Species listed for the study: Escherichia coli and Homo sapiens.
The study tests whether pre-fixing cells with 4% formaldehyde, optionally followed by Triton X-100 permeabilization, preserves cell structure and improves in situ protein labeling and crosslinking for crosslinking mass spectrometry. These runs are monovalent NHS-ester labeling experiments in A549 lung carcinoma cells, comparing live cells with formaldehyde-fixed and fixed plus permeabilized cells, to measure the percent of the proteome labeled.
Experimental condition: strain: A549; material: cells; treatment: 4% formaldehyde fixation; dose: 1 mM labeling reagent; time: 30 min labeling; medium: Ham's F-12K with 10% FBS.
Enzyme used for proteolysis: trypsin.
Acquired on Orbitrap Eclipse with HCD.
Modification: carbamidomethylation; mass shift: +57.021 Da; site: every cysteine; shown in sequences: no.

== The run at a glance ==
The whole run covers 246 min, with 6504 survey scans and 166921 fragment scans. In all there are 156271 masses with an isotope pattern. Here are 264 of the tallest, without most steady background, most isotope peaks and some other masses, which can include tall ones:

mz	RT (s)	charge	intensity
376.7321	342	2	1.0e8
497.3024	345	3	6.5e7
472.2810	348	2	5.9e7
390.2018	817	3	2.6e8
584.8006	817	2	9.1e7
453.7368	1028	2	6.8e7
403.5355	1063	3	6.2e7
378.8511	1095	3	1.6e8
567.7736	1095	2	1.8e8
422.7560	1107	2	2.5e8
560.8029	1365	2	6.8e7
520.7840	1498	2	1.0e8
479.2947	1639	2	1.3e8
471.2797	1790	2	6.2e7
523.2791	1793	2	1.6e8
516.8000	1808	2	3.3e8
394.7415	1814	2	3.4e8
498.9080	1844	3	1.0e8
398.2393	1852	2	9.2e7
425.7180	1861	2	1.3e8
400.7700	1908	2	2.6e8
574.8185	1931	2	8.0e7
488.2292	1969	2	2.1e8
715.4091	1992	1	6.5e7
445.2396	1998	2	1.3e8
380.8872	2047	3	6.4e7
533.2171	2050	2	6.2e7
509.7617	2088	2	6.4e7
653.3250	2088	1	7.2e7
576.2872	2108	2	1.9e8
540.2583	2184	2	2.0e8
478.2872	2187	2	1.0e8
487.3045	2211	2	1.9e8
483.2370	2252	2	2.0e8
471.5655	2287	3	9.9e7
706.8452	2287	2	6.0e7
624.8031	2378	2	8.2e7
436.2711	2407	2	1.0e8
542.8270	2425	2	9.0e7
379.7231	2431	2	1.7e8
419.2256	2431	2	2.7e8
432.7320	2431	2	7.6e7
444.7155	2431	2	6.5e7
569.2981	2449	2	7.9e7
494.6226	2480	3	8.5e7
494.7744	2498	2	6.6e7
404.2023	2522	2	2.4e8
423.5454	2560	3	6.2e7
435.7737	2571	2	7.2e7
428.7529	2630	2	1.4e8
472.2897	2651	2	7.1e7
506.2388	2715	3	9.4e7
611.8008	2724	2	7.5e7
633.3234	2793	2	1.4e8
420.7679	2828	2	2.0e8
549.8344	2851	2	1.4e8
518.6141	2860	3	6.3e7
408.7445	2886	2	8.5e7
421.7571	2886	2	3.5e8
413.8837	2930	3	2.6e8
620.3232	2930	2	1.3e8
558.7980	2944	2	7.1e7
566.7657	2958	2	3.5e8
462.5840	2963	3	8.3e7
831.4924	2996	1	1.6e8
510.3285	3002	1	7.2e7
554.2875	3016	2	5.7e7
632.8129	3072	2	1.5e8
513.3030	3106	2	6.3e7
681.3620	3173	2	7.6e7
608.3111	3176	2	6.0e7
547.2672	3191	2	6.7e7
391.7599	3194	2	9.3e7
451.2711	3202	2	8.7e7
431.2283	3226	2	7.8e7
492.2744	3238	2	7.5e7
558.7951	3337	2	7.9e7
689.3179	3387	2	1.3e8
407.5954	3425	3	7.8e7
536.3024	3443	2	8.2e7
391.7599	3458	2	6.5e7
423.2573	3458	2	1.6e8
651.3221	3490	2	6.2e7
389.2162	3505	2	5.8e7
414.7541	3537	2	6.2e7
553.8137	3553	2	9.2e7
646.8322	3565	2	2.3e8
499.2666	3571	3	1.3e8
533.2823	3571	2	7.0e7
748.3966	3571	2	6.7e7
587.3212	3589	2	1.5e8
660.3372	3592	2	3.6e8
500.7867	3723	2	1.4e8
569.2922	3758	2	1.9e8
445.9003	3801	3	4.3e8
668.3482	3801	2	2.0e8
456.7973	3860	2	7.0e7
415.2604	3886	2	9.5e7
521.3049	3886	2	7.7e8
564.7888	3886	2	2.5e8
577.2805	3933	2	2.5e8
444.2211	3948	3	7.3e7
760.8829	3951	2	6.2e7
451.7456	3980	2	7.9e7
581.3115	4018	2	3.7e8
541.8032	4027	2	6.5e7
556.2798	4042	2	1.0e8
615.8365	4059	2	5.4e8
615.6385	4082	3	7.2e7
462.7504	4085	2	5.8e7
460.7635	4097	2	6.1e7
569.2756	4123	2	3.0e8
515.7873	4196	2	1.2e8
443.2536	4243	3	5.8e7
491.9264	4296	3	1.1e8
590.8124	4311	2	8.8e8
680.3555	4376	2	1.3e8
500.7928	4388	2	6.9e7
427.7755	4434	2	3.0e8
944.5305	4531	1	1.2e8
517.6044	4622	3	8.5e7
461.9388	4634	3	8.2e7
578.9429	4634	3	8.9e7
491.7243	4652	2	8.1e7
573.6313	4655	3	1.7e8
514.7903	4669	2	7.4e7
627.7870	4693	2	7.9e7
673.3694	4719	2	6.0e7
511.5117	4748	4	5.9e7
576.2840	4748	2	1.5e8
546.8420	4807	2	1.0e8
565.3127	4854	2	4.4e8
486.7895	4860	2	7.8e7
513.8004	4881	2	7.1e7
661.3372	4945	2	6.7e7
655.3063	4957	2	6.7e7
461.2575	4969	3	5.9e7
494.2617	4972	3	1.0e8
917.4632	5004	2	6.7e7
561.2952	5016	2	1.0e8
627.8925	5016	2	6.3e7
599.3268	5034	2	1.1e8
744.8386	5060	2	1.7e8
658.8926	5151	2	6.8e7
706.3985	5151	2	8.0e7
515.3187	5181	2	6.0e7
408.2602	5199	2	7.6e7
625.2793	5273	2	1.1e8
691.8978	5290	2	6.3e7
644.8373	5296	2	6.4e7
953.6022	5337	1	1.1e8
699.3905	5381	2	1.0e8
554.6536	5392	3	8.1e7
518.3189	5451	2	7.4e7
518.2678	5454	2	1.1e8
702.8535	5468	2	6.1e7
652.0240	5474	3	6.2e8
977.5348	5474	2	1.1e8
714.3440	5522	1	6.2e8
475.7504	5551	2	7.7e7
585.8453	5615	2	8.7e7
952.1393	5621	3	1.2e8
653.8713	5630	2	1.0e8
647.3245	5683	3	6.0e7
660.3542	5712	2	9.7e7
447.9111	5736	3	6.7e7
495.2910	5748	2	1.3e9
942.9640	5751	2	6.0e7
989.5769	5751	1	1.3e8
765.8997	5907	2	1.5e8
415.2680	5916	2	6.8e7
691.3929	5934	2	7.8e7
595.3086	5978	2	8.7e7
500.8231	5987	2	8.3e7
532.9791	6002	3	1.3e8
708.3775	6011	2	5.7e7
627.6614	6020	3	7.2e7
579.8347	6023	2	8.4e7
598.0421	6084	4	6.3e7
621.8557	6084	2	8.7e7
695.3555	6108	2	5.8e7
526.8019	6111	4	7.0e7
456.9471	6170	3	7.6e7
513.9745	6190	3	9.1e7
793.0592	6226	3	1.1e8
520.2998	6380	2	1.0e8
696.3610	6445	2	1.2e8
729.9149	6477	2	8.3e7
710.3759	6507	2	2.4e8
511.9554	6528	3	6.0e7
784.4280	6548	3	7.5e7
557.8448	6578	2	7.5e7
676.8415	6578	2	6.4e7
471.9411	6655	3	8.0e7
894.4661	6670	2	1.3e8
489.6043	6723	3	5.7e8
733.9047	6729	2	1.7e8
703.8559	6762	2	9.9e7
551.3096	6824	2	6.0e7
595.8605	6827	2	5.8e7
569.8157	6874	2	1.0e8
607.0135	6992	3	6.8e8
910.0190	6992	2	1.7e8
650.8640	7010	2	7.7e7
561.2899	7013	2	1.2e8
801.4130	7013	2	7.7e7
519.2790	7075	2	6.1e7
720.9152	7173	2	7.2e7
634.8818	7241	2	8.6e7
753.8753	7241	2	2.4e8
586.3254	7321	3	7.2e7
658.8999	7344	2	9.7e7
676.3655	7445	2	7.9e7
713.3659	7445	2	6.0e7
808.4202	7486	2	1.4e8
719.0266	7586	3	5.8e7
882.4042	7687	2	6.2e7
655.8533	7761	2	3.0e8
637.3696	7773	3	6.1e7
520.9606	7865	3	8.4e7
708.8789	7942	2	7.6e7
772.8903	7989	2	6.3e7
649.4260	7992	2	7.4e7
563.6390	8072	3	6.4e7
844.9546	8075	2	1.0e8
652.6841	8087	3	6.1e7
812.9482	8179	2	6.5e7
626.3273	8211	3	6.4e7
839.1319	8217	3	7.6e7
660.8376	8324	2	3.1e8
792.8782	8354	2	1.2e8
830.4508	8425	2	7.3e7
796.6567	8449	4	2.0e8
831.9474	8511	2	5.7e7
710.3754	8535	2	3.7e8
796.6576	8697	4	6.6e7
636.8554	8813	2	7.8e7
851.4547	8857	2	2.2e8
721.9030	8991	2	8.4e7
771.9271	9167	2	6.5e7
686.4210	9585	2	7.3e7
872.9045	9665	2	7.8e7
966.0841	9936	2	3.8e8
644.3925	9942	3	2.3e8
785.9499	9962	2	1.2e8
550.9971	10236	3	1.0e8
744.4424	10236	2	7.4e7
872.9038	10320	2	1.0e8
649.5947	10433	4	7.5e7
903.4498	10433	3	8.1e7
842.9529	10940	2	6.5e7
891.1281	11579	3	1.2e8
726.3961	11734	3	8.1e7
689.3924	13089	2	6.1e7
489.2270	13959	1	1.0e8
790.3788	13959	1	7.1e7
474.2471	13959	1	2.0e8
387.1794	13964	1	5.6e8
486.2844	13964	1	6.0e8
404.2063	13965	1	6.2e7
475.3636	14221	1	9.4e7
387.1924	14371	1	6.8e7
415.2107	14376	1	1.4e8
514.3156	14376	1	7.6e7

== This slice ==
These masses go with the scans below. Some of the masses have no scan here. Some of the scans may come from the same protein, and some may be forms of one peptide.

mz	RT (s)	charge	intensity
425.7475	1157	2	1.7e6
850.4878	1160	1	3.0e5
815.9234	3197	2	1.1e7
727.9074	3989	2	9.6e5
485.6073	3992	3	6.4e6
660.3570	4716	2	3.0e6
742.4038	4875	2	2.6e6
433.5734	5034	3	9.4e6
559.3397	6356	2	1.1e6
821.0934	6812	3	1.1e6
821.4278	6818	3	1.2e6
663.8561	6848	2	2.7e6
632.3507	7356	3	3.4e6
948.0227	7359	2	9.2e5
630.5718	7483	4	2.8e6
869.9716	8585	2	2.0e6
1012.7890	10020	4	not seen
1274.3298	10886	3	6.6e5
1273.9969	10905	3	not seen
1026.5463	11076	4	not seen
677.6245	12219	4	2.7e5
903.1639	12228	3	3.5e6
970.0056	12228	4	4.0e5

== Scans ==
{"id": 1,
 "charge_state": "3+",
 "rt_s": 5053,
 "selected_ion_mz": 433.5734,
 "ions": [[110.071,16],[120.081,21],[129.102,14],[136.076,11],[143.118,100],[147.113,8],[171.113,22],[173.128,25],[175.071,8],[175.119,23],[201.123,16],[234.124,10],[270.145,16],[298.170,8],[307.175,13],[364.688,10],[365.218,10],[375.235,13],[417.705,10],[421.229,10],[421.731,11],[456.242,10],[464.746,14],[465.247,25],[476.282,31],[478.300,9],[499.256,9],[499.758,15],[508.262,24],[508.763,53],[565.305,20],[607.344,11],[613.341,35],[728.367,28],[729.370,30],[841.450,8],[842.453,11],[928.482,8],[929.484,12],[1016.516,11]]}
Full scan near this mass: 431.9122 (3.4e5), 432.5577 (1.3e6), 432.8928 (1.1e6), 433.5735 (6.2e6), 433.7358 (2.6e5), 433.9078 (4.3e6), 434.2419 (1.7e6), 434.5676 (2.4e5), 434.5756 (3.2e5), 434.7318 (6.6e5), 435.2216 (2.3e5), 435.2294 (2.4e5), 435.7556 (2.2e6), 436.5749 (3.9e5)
Interpreted peaks: 110.071 immonium H, 143.118 a2, 171.113 b2, 173.128 internal LS-CO, 175.071 internal SS, 175.119 y1, 201.123 internal LS, 298.170 y5-H2O++, 307.175 y5++, 364.688 y6++, 375.235 y3, 421.229 y7++, 464.746 y8++, 476.282 y4, 499.256 y9-H2O++, 508.262 y9++, 613.341 y5, 728.367 y6, 841.450 y7, 928.482 y8
Proposed sequence: GLLSSLDHTSIR
Conf.: confident, 99%
Could also be: none

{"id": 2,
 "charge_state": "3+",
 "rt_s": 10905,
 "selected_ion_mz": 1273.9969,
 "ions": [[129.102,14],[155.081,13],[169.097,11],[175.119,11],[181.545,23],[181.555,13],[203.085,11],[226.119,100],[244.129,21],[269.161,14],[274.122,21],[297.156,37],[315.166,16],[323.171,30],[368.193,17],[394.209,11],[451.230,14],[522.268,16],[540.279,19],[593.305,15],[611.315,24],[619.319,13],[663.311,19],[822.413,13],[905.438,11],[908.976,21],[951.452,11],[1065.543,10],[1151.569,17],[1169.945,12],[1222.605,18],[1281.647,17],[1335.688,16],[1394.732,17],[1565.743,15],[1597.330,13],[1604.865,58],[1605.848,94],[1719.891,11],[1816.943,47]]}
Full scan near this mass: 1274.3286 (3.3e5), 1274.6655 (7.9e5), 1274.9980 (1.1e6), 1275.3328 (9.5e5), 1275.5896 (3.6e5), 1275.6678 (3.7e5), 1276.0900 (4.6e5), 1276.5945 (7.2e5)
Interpreted peaks: 155.081 b2-H2O, 169.097 internal AP, 175.119 y1, 226.119 b3-H2O, 244.129 b3, 297.156 b4-H2O, 315.166 b4, 323.171 internal PPQ, 394.209 b5-H2O, 451.230 internal PQPQ, 522.268 b7-H2O, 540.279 b7, 593.305 b8-H2O, 611.315 b8, 663.311 internal PPQPQD, 822.413 y7, 951.452 y8, 1151.569 y10, 1222.605 y11, 1335.688 y12, 1604.865 y15
Proposed sequence: ATAAPAGAPPQPQDLEFTKLPNGLVIASLENYSPVSR
Conf.: fairly confident, 90%
Could also be: none

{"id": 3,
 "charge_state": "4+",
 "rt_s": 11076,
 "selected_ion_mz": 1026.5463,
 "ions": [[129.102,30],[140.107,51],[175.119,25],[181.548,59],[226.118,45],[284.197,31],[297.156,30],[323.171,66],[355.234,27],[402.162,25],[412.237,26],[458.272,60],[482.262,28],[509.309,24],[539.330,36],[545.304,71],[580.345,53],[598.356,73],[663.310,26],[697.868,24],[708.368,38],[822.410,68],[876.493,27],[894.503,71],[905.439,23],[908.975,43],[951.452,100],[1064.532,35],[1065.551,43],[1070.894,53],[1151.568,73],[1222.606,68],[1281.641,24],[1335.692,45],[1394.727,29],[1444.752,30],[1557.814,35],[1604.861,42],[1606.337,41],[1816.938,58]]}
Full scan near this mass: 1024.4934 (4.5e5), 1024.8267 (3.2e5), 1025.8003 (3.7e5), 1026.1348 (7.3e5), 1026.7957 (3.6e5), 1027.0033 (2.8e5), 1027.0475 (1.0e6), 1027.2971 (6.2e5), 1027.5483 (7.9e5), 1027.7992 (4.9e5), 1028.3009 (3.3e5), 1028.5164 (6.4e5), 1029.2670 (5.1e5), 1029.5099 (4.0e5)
Interpreted peaks: 175.119 y1, 226.118 internal PQ, 284.197 b2, 297.156 internal APAG, 323.171 internal PPQ, 355.234 b3, 412.237 b9++, 458.272 y4, 509.309 b5-H2O, 545.304 y5, 580.345 b6-H2O, 598.356 b6, 663.310 internal PPQPQD, 708.368 y6, 822.410 y7, 876.493 b10-H2O, 894.503 b10, 951.452 y8, 1064.532 y9, 1151.568 y10, 1222.606 y11, 1335.692 y12, 1604.861 y15
Proposed sequence: VK(+56.03)ATAAPAGAPPQPQDLEFTKLPNGLVIASLENYSPVSR
Conf.: tentative, 40%
Could also be: none

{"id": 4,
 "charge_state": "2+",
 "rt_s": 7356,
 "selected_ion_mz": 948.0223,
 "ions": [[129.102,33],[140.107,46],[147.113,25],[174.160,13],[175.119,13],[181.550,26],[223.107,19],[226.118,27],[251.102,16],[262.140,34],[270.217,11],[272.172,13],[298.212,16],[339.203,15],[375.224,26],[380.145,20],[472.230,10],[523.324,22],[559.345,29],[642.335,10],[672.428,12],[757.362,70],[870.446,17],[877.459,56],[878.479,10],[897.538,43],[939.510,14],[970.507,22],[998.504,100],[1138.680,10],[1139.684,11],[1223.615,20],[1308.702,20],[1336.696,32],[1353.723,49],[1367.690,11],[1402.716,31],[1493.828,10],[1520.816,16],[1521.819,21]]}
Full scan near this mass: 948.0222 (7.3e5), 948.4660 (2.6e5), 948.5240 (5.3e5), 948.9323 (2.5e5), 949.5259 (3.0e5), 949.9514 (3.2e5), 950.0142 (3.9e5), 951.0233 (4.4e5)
Interpreted peaks: 129.102 y1-H2O, 147.113 y1, 226.118 internal QP, 262.140 y2, 270.217 internal LK(+56.03)-CO, 298.212 internal LK(+56.03), 339.203 internal LQP, 375.224 y3, 472.230 b3, 523.324 internal PQLK(+56.03), 559.345 y4, 642.335 b5, 672.428 y5, 757.362 b6, 870.446 b7, 897.538 y7, 939.510 parent-NH3++, 970.507 a8, 998.504 b8, 1138.680 y9, 1139.684 y9 isotope, 1223.615 b10, 1308.702 a11, 1336.696 b11, 1520.816 b12, 1521.819 b12 isotope
Proposed sequence: RWEVADLQPQLK(+56.03)IDK
Conf.: fairly confident, 90%
Could also be: none

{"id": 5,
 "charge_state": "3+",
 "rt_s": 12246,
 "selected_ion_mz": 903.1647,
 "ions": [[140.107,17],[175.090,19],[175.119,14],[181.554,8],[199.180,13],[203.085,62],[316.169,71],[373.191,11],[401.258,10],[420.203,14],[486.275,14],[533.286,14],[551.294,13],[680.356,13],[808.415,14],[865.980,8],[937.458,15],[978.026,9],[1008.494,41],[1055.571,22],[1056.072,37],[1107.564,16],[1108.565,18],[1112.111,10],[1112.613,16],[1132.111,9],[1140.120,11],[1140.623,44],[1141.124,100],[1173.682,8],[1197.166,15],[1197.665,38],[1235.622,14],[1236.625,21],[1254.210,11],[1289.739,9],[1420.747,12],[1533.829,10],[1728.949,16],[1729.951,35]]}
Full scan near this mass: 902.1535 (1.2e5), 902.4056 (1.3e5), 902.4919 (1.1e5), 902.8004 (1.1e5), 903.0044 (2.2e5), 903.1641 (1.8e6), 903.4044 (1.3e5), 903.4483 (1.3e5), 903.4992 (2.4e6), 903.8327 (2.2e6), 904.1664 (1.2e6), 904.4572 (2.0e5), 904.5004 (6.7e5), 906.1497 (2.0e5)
Interpreted peaks: 175.090 a2, 175.119 y1, 203.085 b2, 316.169 b3, 420.203 y3, 486.275 b5, 533.286 y4, 680.356 y5, 808.415 y6, 937.458 y7, 1008.494 y8, 1107.564 y9, 1108.565 y9 isotope, 1140.120 y20++, 1235.622 y10, 1236.625 y10 isotope, 1728.949 y14
Proposed sequence: MALIGLGVSHPVLK(+56.03)QVAEQFLNMR
Conf.: fairly confident, 90%
Could also be: none

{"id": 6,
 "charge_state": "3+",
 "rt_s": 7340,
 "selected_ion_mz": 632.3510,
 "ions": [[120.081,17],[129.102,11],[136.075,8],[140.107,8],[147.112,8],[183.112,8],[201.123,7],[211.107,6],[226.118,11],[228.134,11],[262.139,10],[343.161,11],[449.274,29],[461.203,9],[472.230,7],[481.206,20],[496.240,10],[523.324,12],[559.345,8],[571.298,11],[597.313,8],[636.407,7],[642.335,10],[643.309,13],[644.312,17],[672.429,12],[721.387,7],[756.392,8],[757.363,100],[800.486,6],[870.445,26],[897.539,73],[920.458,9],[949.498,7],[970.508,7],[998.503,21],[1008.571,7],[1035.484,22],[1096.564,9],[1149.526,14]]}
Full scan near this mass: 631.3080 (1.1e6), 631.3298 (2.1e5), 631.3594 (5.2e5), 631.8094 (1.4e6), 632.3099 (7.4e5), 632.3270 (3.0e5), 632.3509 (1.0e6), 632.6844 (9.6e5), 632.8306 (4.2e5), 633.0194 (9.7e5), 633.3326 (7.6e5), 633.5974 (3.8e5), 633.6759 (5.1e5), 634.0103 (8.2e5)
The same neutral mass as scan 4, in a different charge state and at about the same time. Shared peaks include scan 4's b6, b7, b8, y1, y2, y4, y5 and y7.
Interpreted peaks: 129.102 y1-H2O, 147.112 y1, 226.118 internal QP, 262.139 y2, 449.274 y7++, 472.230 b3, 523.324 internal PQLK(+56.03), 559.345 y4, 571.298 b4, 636.407 internal PQLK(+56.03)I, 642.335 b5, 672.429 y5, 757.363 b6, 800.486 y6, 870.445 b7, 897.539 y7, 970.508 a8, 998.503 b8, 1008.571 y8-NH3
Proposed sequence: RWEVADLQPQLK(+56.03)IDK
Conf.: fairly confident, 90%
Could also be: none

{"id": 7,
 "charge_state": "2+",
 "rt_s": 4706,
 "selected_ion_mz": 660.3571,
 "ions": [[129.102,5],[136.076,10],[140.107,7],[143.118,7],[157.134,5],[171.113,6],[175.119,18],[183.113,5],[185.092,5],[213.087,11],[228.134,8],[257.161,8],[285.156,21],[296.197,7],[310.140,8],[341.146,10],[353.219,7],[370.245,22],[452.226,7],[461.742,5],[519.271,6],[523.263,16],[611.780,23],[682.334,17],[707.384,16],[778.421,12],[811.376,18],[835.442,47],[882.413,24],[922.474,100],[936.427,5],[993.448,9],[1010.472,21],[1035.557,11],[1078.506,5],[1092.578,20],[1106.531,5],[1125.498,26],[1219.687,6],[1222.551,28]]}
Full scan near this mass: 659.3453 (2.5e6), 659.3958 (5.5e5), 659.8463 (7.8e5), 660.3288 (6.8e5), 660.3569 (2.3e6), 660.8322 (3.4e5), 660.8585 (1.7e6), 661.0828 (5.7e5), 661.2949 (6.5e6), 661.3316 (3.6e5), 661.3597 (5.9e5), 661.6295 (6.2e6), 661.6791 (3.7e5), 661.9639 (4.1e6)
Interpreted peaks: 136.076 immonium Y, 143.118 internal GL-CO, 171.113 internal GL, 175.119 y1, 228.134 b3, 257.161 a4, 285.156 b4, 452.226 y3, 461.742 y8++, 523.263 y4, 707.384 y5, 778.421 y6, 835.442 y7, 922.474 y8, 1035.557 y9, 1092.578 y10
Proposed sequence: GGLGLSGAK(+56.03)ANYR
Conf.: fairly confident, 90%
Could also be: none

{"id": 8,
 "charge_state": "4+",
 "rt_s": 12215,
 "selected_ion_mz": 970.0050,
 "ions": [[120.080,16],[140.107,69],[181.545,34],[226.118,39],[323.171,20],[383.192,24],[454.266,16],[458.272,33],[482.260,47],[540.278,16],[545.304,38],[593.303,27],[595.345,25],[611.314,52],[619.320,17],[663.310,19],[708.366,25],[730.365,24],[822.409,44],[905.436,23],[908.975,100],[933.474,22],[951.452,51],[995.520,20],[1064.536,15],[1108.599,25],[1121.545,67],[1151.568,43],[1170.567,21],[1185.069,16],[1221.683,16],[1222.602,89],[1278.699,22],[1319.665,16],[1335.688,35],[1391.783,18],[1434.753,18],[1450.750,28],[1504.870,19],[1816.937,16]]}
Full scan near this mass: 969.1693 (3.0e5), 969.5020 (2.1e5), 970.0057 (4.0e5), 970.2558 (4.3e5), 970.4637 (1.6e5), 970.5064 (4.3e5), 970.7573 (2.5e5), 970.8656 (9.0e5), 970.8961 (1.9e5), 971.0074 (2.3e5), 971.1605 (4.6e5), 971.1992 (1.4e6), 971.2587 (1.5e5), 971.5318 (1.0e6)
Interpreted peaks: 120.080 immonium F, 226.118 b3-H2O, 323.171 internal PPQ, 383.192 internal LPN(+0.98)G, 458.272 y4, 482.260 internal PN(+0.98)GLV, 540.278 b7, 545.304 y5, 593.303 b8-H2O, 595.345 internal PN(+0.98)GLVI, 611.314 b8, 663.310 internal PPQPQD, 708.366 b9, 822.409 y7, 908.975 y17++, 933.474 b11, 951.452 y8, 1064.536 y9, 1151.568 y10, 1222.602 y11, 1335.688 y12, 1434.753 y13, 1816.937 y17
Proposed sequence: ATAAPAGAPPQPQDLEFTK(+56.03)LPN(+0.98)GLVIASLENYSPVSR
Conf.: tentative, 40%
Could also be: none

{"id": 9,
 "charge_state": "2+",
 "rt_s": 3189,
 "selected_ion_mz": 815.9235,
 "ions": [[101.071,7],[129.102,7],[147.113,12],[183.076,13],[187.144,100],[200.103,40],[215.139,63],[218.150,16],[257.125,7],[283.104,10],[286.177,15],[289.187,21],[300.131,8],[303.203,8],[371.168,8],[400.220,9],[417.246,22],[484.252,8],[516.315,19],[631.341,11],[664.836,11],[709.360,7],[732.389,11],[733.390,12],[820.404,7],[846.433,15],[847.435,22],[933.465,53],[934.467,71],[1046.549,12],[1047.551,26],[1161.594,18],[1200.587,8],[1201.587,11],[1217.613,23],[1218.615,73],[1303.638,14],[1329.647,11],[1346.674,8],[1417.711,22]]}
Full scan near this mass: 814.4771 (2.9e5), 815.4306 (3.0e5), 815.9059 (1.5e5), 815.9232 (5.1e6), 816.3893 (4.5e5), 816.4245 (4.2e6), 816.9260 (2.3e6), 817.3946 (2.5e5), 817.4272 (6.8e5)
Interpreted peaks: 101.071 immonium Q, 129.102 y1-H2O, 147.113 y1, 187.144 a2, 200.103 internal AQ, 215.139 b2, 218.150 y2, 257.125 internal AQG, 286.177 b3, 289.187 y3, 300.131 internal QGN, 371.168 internal AQGN, 400.220 y4-NH3, 417.246 y4, 516.315 y5, 631.341 y6, 732.389 y7, 846.433 y8, 933.465 y9, 1046.549 y10, 1200.587 y12-NH3, 1201.587 y12-NH3 isotope, 1217.613 y12
Proposed sequence: TIAQGNLSNTDVQAAK
Conf.: confident, 99%
Could also be: none

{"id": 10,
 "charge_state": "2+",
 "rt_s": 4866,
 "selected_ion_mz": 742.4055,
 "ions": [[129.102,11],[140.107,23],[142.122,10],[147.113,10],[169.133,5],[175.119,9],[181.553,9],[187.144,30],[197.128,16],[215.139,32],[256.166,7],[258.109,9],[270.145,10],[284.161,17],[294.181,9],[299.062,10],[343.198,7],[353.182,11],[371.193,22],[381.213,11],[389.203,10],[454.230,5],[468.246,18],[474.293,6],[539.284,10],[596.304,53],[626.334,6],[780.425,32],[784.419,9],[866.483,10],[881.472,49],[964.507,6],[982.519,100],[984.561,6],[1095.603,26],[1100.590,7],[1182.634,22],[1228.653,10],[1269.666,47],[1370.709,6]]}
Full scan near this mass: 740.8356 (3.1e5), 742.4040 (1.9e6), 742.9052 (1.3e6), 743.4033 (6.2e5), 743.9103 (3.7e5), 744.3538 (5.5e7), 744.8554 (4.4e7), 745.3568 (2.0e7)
Interpreted peaks: 129.102 y1-H2O, 147.113 y1, 187.144 a2, 197.128 b2-H2O, 215.139 b2, 284.161 b3-H2O, 294.181 y2, 343.198 internal TK(+56.03)G, 371.193 b4-H2O, 381.213 y3, 389.203 b4, 468.246 y4, 539.284 y5, 596.304 y6, 626.334 y12-H2O++, 780.425 y7, 881.472 y8, 964.507 y9-H2O, 982.519 y9, 1095.603 y10, 1182.634 y11, 1269.666 y12, 1370.709 y13
Proposed sequence: LTSSLTTK(+56.03)GASSFK
Conf.: fairly confident, 90%
Could also be: none

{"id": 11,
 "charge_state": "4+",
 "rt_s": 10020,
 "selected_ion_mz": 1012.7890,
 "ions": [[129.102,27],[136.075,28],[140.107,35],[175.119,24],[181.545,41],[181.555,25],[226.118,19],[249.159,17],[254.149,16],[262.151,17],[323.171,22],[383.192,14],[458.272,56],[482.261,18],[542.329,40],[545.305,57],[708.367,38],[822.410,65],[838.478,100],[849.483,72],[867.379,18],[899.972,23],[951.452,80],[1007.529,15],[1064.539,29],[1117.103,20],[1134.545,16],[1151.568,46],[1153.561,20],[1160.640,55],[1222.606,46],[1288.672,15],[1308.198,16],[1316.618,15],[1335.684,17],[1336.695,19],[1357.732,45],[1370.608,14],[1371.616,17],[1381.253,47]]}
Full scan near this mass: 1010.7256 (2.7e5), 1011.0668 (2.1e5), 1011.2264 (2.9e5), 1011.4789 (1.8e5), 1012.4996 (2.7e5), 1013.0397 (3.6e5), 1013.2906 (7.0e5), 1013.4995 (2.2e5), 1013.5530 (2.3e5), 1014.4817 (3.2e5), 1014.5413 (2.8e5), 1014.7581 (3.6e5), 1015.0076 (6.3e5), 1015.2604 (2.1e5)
Compared with scan 2, this peptide measures about 228.16 Da heavier. Recurring here: that scan's y1, y7, y8, y10, y11 and y12.
Interpreted peaks: 136.075 immonium Y, 175.119 y1, 226.118 internal PQ, 262.151 y2, 323.171 internal PPQ, 383.192 internal LPN(+0.98)G, 458.272 y4, 482.261 internal PN(+0.98)GLV, 542.329 b6, 545.305 y5, 708.367 y6, 822.410 y7, 838.478 b10, 899.972 y17-H2O++, 951.452 y8, 1064.539 y9, 1134.545 y10-NH3, 1151.568 y10, 1160.640 b13, 1222.606 y11, 1335.684 y12, 1336.695 y12 isotope
Proposed sequence: VKATAAPAGAPPQPQDLEFTKLPN(+0.98)GLVIASLENYSPVSR
Conf.: leaning, 80%
Could also be: VKATAAPAGAPPQPQ(+0.98)DLEFTKLPNGLVIASLENYSPVSR (doubtful, 5%)
The peaks do not settle the modification site.

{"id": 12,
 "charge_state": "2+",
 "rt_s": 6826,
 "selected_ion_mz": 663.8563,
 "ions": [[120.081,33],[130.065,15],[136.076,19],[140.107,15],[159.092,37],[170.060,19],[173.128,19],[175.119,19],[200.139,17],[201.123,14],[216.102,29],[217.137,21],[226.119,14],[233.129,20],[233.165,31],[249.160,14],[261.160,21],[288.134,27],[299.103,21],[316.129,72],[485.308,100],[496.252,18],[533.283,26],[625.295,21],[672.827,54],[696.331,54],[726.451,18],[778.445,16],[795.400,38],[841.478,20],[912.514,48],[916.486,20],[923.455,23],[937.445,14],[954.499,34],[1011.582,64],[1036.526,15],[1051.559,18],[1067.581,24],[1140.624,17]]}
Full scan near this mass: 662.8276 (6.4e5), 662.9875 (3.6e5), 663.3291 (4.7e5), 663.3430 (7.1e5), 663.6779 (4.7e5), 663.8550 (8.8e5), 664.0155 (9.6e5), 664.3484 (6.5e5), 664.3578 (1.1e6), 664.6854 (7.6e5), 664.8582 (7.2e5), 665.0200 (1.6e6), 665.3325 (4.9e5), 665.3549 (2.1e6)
Interpreted peaks: 159.092 immonium W, 226.119 internal QP, 288.134 a2, 316.129 b2, 485.308 y4, 696.331 b6-H2O, 726.451 y6, 841.478 y7, 912.514 y8, 1011.582 y9, 1140.624 y10
Proposed sequence: WEVADLQPQLK
Conf.: confident, 99%
Could also be: none
Likely co-fragmented peptide: ASGDSARPVLLQVAESAYR (3+, m/z 664.02): 175.119 y1, 496.252 y4, 625.295 y5, 795.400 y7, 923.455 y8, 954.499 b10, 1067.581 b11

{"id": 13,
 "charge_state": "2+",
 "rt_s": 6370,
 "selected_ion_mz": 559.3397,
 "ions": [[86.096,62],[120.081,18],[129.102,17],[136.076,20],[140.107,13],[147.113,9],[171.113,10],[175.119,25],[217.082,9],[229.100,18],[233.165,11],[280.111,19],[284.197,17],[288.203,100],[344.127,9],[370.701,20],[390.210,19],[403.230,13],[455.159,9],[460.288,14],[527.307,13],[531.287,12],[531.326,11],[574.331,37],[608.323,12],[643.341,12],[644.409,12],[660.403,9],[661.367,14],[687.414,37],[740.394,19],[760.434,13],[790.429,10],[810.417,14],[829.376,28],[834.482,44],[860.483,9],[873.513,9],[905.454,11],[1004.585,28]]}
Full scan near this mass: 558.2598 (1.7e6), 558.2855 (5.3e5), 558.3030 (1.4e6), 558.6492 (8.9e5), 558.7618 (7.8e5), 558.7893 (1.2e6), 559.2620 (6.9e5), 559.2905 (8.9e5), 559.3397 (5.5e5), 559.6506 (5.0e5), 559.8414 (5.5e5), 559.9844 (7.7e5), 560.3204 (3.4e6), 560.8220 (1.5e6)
Interpreted peaks: 86.096 immonium L/I, 120.081 immonium F, 171.113 b2, 175.119 y1, 284.197 b3, 390.210 y4, 574.331 y5, 687.414 y6, 834.482 y7, 1004.585 y9
Proposed sequence: IGLFIK(+56.03)AGSR
Conf.: fairly confident, 90%
Could also be: none

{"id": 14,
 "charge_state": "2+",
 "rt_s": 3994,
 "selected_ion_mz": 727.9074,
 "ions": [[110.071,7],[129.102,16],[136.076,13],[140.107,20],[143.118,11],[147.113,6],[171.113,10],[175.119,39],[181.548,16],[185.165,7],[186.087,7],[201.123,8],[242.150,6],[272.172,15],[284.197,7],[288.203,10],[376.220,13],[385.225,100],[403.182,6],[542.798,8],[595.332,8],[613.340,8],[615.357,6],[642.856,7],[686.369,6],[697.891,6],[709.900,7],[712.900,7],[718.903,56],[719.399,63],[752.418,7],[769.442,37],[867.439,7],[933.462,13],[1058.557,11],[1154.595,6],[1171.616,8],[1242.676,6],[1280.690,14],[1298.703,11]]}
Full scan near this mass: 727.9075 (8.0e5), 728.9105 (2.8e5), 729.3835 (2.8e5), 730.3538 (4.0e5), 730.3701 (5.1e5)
Compared with scan 1, the neutral mass is about 156.10 Da heavier. The peaks in common include scan 1's b2 and y1. Shifted by that mass, divided by the ion's charge: scan 1's y5 to 769.442 (y6 here), y5++ to 385.225 (y6++ here), y8++ to 542.798 (y9++ here).
Interpreted peaks: 110.071 immonium H, 143.118 a2, 171.113 b2, 175.119 y1, 201.123 internal LS, 284.197 b3, 376.220 y6-H2O++, 385.225 y6++, 403.182 internal SSLD, 542.798 y9++, 615.357 y5-NH3, 642.856 y11++, 686.369 b7, 718.903 parent-H2O++, 719.399 parent-NH3++, 752.418 y6-NH3, 769.442 y6, 867.439 y7-NH3, 1154.595 y10-NH3, 1171.616 y10, 1280.690 b12
Proposed sequence: GLLSSLDHTSIRR
Conf.: fairly confident, 90%
Could also be: none

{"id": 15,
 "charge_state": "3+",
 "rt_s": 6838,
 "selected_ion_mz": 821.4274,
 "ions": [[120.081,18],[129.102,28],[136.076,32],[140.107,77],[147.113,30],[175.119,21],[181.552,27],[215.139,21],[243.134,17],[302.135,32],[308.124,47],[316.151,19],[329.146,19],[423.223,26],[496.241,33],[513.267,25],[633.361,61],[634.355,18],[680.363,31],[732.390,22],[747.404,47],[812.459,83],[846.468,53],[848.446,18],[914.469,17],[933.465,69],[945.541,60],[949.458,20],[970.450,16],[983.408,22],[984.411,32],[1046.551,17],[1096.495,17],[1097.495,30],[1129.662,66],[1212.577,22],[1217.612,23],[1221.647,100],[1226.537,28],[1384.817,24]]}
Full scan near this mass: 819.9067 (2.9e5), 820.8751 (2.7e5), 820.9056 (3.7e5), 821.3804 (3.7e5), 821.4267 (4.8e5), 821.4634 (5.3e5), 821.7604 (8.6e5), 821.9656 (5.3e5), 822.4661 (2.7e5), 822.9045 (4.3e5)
Interpreted peaks: 129.102 y1-H2O, 136.076 immonium Y, 147.113 y1, 732.390 y7, 914.469 b8-H2O, 933.465 y9, 1046.551 y10, 1217.612 y12
Proposed sequence: AAYNQVK(+56.03)TIAQGNLSNTDVQAAK isolated at M+1
Conf.: tentative, 40%
Could also be: none

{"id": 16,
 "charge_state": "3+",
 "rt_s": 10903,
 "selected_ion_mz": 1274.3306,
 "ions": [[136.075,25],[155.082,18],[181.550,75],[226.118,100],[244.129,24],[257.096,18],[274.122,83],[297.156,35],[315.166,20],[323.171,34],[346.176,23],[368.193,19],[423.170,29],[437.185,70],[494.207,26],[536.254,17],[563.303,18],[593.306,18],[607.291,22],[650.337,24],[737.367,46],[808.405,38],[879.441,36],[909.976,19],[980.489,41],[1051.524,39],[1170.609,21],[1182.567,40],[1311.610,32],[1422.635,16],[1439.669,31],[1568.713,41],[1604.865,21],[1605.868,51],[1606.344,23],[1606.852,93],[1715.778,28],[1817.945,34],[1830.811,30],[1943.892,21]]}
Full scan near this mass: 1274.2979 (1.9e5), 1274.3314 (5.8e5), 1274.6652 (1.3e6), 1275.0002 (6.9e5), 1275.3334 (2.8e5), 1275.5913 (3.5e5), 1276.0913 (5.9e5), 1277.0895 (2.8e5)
Interpreted peaks: 136.075 immonium Y, 155.082 b2-H2O, 226.118 b3-H2O, 244.129 b3, 297.156 b4-H2O, 315.166 b4, 323.171 internal PPQ, 346.176 y6-NH3++, 593.306 b8-H2O, 1604.865 y15, 1605.868 y29++
Proposed sequence: ATAAPAGAPPQPQDLEFTKLPN(+0.98)GLVIASLENYSPVSR
Conf.: doubtful, 35%
Could also be: none

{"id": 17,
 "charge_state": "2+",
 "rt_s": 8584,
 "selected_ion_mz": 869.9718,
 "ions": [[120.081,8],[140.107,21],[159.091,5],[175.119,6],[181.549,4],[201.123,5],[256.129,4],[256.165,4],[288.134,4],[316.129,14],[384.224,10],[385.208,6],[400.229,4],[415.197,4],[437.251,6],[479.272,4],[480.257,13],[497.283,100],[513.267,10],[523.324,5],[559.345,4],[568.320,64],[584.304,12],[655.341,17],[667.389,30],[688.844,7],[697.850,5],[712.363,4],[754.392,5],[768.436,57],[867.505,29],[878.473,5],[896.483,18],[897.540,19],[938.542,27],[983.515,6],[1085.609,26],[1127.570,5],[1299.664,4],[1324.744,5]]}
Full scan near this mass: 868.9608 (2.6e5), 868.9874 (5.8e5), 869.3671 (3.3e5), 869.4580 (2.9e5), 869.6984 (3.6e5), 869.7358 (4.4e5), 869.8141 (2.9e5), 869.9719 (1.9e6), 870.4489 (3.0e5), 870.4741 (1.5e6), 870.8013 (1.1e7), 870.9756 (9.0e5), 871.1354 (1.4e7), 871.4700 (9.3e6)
Interpreted peaks: 159.091 immonium W, 288.134 a2, 316.129 b2, 415.197 b3, 559.345 y4, 897.540 y7, 1324.744 y11
Proposed sequence: WEVADLQPQLKIDK(+56.03)
Conf.: doubtful, 25%
Could also be: WEVADLQPQLK(+56.03)IDK (doubtful, 15%)
The peaks do not settle the modification site.

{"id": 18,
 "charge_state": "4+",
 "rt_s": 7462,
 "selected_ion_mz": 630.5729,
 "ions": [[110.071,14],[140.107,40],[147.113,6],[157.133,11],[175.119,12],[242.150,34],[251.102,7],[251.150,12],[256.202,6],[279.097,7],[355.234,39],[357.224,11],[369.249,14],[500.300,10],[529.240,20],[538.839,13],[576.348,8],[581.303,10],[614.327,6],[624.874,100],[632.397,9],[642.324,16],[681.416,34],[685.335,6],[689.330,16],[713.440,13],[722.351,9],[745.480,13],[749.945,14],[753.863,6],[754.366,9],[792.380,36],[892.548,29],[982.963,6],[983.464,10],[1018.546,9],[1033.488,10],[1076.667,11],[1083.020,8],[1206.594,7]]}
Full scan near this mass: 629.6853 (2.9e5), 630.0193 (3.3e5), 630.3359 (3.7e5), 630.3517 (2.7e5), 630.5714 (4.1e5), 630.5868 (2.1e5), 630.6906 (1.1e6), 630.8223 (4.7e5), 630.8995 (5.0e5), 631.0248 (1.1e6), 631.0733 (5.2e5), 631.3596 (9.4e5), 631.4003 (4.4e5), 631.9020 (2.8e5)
Interpreted peaks: 110.071 immonium H, 175.119 y1, 355.234 b3, 581.303 y5, 685.335 y11++, 689.330 y17+++, 722.351 y18+++, 753.863 y12++, 754.366 y12++ isotope, 982.963 y16++, 983.464 y16++ isotope, 1033.488 y17++, 1083.020 y18++, 1206.594 y10
Proposed sequence: IGK(+56.03)VTSEELHYFVQNHFTSAR
Conf.: tentative, 40%
Could also be: none

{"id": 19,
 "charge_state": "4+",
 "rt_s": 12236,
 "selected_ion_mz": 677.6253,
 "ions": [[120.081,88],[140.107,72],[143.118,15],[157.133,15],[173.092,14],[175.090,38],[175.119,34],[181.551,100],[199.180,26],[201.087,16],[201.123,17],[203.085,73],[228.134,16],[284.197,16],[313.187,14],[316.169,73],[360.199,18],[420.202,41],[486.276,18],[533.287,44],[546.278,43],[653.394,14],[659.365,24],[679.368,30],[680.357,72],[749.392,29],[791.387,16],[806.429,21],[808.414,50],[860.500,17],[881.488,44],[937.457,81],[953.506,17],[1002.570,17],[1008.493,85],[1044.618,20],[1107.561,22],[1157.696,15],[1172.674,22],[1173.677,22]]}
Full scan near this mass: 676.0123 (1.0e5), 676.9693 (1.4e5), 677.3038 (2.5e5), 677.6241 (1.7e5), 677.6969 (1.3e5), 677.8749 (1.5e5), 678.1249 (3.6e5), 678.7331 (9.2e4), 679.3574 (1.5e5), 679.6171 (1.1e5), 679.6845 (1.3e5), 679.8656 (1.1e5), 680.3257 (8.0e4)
Interpreted peaks: 120.081 immonium F, 173.092 internal AE-CO, 175.090 a2, 175.119 y1, 201.087 internal AE, 203.085 b2, 228.134 internal QV, 284.197 internal LIG, 313.187 internal K(+56.03)Q, 316.169 b3, 420.202 y3, 486.276 b5, 533.287 y4, 680.357 y5, 791.387 y6-NH3, 808.414 y6, 937.457 y7, 1008.493 y8, 1107.561 y9
Proposed sequence: MALIGLGVSHPVLK(+56.03)QVAEQFLNMR
Conf.: doubtful, 35%
Could also be: none

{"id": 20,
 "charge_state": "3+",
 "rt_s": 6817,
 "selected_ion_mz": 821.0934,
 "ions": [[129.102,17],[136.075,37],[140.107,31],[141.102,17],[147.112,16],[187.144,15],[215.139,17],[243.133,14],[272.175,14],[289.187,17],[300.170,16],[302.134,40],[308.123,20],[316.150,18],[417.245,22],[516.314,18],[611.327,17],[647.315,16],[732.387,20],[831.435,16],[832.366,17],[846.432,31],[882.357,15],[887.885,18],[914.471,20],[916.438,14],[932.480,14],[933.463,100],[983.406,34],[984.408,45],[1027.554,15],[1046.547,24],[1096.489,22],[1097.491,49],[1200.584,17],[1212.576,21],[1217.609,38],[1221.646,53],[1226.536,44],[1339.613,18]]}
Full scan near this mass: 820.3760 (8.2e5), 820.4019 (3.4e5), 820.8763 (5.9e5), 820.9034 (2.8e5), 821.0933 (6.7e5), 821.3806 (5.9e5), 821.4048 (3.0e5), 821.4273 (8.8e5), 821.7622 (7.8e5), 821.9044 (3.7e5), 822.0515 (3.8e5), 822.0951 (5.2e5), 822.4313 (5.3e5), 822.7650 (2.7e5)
Compared with scan 9, the neutral mass is about 830.43 Da heavier. Recurring here: scan 9's y3, y4, y5, y7, y8, y9, y10 and y12.
Interpreted peaks: 129.102 y1-H2O, 136.075 immonium Y, 147.112 y1, 187.144 internal TI-CO, 215.139 internal TI, 289.187 y3, 316.150 internal TDV, 417.245 y4, 516.314 y5, 647.315 b6, 732.387 y7, 831.435 b7, 846.432 y8, 914.471 b8-H2O, 916.438 y9-NH3, 932.480 b8, 933.463 y9, 1027.554 b9-H2O, 1046.547 y10, 1200.584 y12-NH3, 1217.609 y12
Proposed sequence: AAYNQVK(+56.03)TIAQGNLSNTDVQAAK
Conf.: fairly confident, 90%
Could also be: none

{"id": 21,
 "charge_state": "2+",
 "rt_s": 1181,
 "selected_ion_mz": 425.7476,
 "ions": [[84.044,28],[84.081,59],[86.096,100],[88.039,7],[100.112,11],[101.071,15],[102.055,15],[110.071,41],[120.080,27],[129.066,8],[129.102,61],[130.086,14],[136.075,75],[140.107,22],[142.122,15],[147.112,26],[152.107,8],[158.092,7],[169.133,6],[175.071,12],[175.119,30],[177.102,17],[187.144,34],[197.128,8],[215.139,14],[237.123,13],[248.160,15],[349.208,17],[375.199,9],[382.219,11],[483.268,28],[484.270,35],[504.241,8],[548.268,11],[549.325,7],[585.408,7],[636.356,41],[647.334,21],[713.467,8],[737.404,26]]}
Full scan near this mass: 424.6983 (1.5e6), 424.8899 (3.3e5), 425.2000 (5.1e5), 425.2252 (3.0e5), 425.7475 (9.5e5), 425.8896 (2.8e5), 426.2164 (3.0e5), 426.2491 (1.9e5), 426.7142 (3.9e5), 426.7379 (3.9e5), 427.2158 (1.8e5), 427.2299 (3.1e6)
Against scan 10, this peptide measures about 633.32 Da lighter. Shared peaks include scan 10's b2 and y1. Moved by the same mass: scan 10's y8 to 248.160 (y2 here), y9 to 349.208 (y3 here), y11 to 549.325 (y5 here), y12 to 636.356 (y6 here), y13 to 737.404 (y7 here).
Interpreted peaks: 84.081 immonium K-NH3, 86.096 immonium L/I, 129.102 y1-H2O, 130.086 y1-NH3, 147.112 y1, 187.144 a2, 197.128 b2-H2O, 215.139 b2, 248.160 y2, 349.208 y3, 549.325 y5, 636.356 y6, 737.404 y7
Proposed sequence: LTSSLTTK
Conf.: confident, 98%
Could also be: none

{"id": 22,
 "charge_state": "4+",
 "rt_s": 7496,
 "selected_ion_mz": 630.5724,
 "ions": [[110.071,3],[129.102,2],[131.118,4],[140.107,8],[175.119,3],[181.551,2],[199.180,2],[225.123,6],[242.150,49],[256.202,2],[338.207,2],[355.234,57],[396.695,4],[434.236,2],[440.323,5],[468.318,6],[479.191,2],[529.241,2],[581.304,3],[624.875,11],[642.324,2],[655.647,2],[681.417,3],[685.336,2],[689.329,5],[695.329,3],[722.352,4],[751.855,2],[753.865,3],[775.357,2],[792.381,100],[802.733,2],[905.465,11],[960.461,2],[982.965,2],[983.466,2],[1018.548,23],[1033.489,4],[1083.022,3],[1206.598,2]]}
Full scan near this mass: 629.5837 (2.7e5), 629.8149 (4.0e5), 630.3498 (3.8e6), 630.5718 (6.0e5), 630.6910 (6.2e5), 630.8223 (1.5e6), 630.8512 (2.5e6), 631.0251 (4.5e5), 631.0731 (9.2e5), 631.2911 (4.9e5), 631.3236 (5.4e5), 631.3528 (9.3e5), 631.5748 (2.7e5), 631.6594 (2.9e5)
Interpreted peaks: 110.071 immonium H, 175.119 y1, 338.207 b3-NH3, 355.234 b3, 434.236 y4, 581.304 y5, 655.647 y16+++, 685.336 y11++, 689.329 y17+++, 722.352 y18+++, 753.865 y12++, 802.733 y20+++, 960.461 y8, 982.965 y16++, 983.466 y16++ isotope, 1033.489 y17++, 1083.022 y18++, 1206.598 y10
Proposed sequence: IGK(+56.03)VTSEELHYFVQNHFTSAR
Conf.: fairly confident, 90%
Could also be: none

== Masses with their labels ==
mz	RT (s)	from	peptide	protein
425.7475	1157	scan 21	LTSSLTTK	UQCRC2 (or a close relative)
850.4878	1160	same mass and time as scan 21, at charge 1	LTSSLTTK	UQCRC2 (or a close relative)
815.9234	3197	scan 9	TIAQGNLSNTDVQAAK	UQCRC2
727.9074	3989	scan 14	GLLSSLDHTSIRR	CYC1
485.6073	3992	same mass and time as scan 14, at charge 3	GLLSSLDHTSIRR	CYC1
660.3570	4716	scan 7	GGLGLSGAK(+56.03)ANYR	UQCRC2
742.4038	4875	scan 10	LTSSLTTK(+56.03)GASSFK	UQCRC2
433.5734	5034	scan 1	GLLSSLDHTSIR	CYC1
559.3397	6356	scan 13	IGLFIK(+56.03)AGSR	UQCRC2
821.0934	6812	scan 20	AAYNQVK(+56.03)TIAQGNLSNTDVQAAK	UQCRC2
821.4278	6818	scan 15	AAYNQVK(+56.03)TIAQGNLSNTDVQAAK isolated at M+1 (only a guess)	UQCRC2, if the peptide is right
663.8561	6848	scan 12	WEVADLQPQLK	UQCRC2
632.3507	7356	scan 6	RWEVADLQPQLK(+56.03)IDK	UQCRC2
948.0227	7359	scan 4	RWEVADLQPQLK(+56.03)IDK	UQCRC2
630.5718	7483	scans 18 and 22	IGK(+56.03)VTSEELHYFVQNHFTSAR	UQCRC2
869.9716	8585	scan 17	WEVADLQPQLKIDK(+56.03) (only a guess)	UQCRC2, if the peptide is right
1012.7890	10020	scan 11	VKATAAPAGAPPQPQDLEFTKLPN(+0.98)GLVIASLENYSPVSR (site uncertain)	UQCRC2
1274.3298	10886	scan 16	ATAAPAGAPPQPQDLEFTKLPN(+0.98)GLVIASLENYSPVSR (only a guess)	UQCRC2, if the peptide is right
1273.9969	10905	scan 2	ATAAPAGAPPQPQDLEFTKLPNGLVIASLENYSPVSR	UQCRC2
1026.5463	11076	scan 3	VK(+56.03)ATAAPAGAPPQPQDLEFTKLPNGLVIASLENYSPVSR (only a guess)	UQCRC2, if the peptide is right
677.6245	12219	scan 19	MALIGLGVSHPVLK(+56.03)QVAEQFLNMR (only a guess)	UQCRC2, if the peptide is right
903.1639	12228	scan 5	MALIGLGVSHPVLK(+56.03)QVAEQFLNMR	UQCRC2
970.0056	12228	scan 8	ATAAPAGAPPQPQDLEFTK(+56.03)LPN(+0.98)GLVIASLENYSPVSR (only a guess)	UQCRC2, if the peptide is right

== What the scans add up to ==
- Scans 1 and 14: 2 peptides of Cytochrome c1, heme protein, mitochondrial (CYC1, P08574). These scans cover residues 100-112 of its 325 residues.
- Scans 2, 4, 5, 6, 7, 9, 10, 11, 12, 13, 20, 21 and 22: 12 peptides of Cytochrome b-c1 complex subunit 2, mitochondrial (UQCRC2, P22695). These scans cover residues 22-70, 85-98, 148-162, 197-254 and 353-375 of its 453 residues. 1 of the peptides could also come from a close relative. Scans 3, 8, 15, 16, 17, 18 and 19 may belong here too.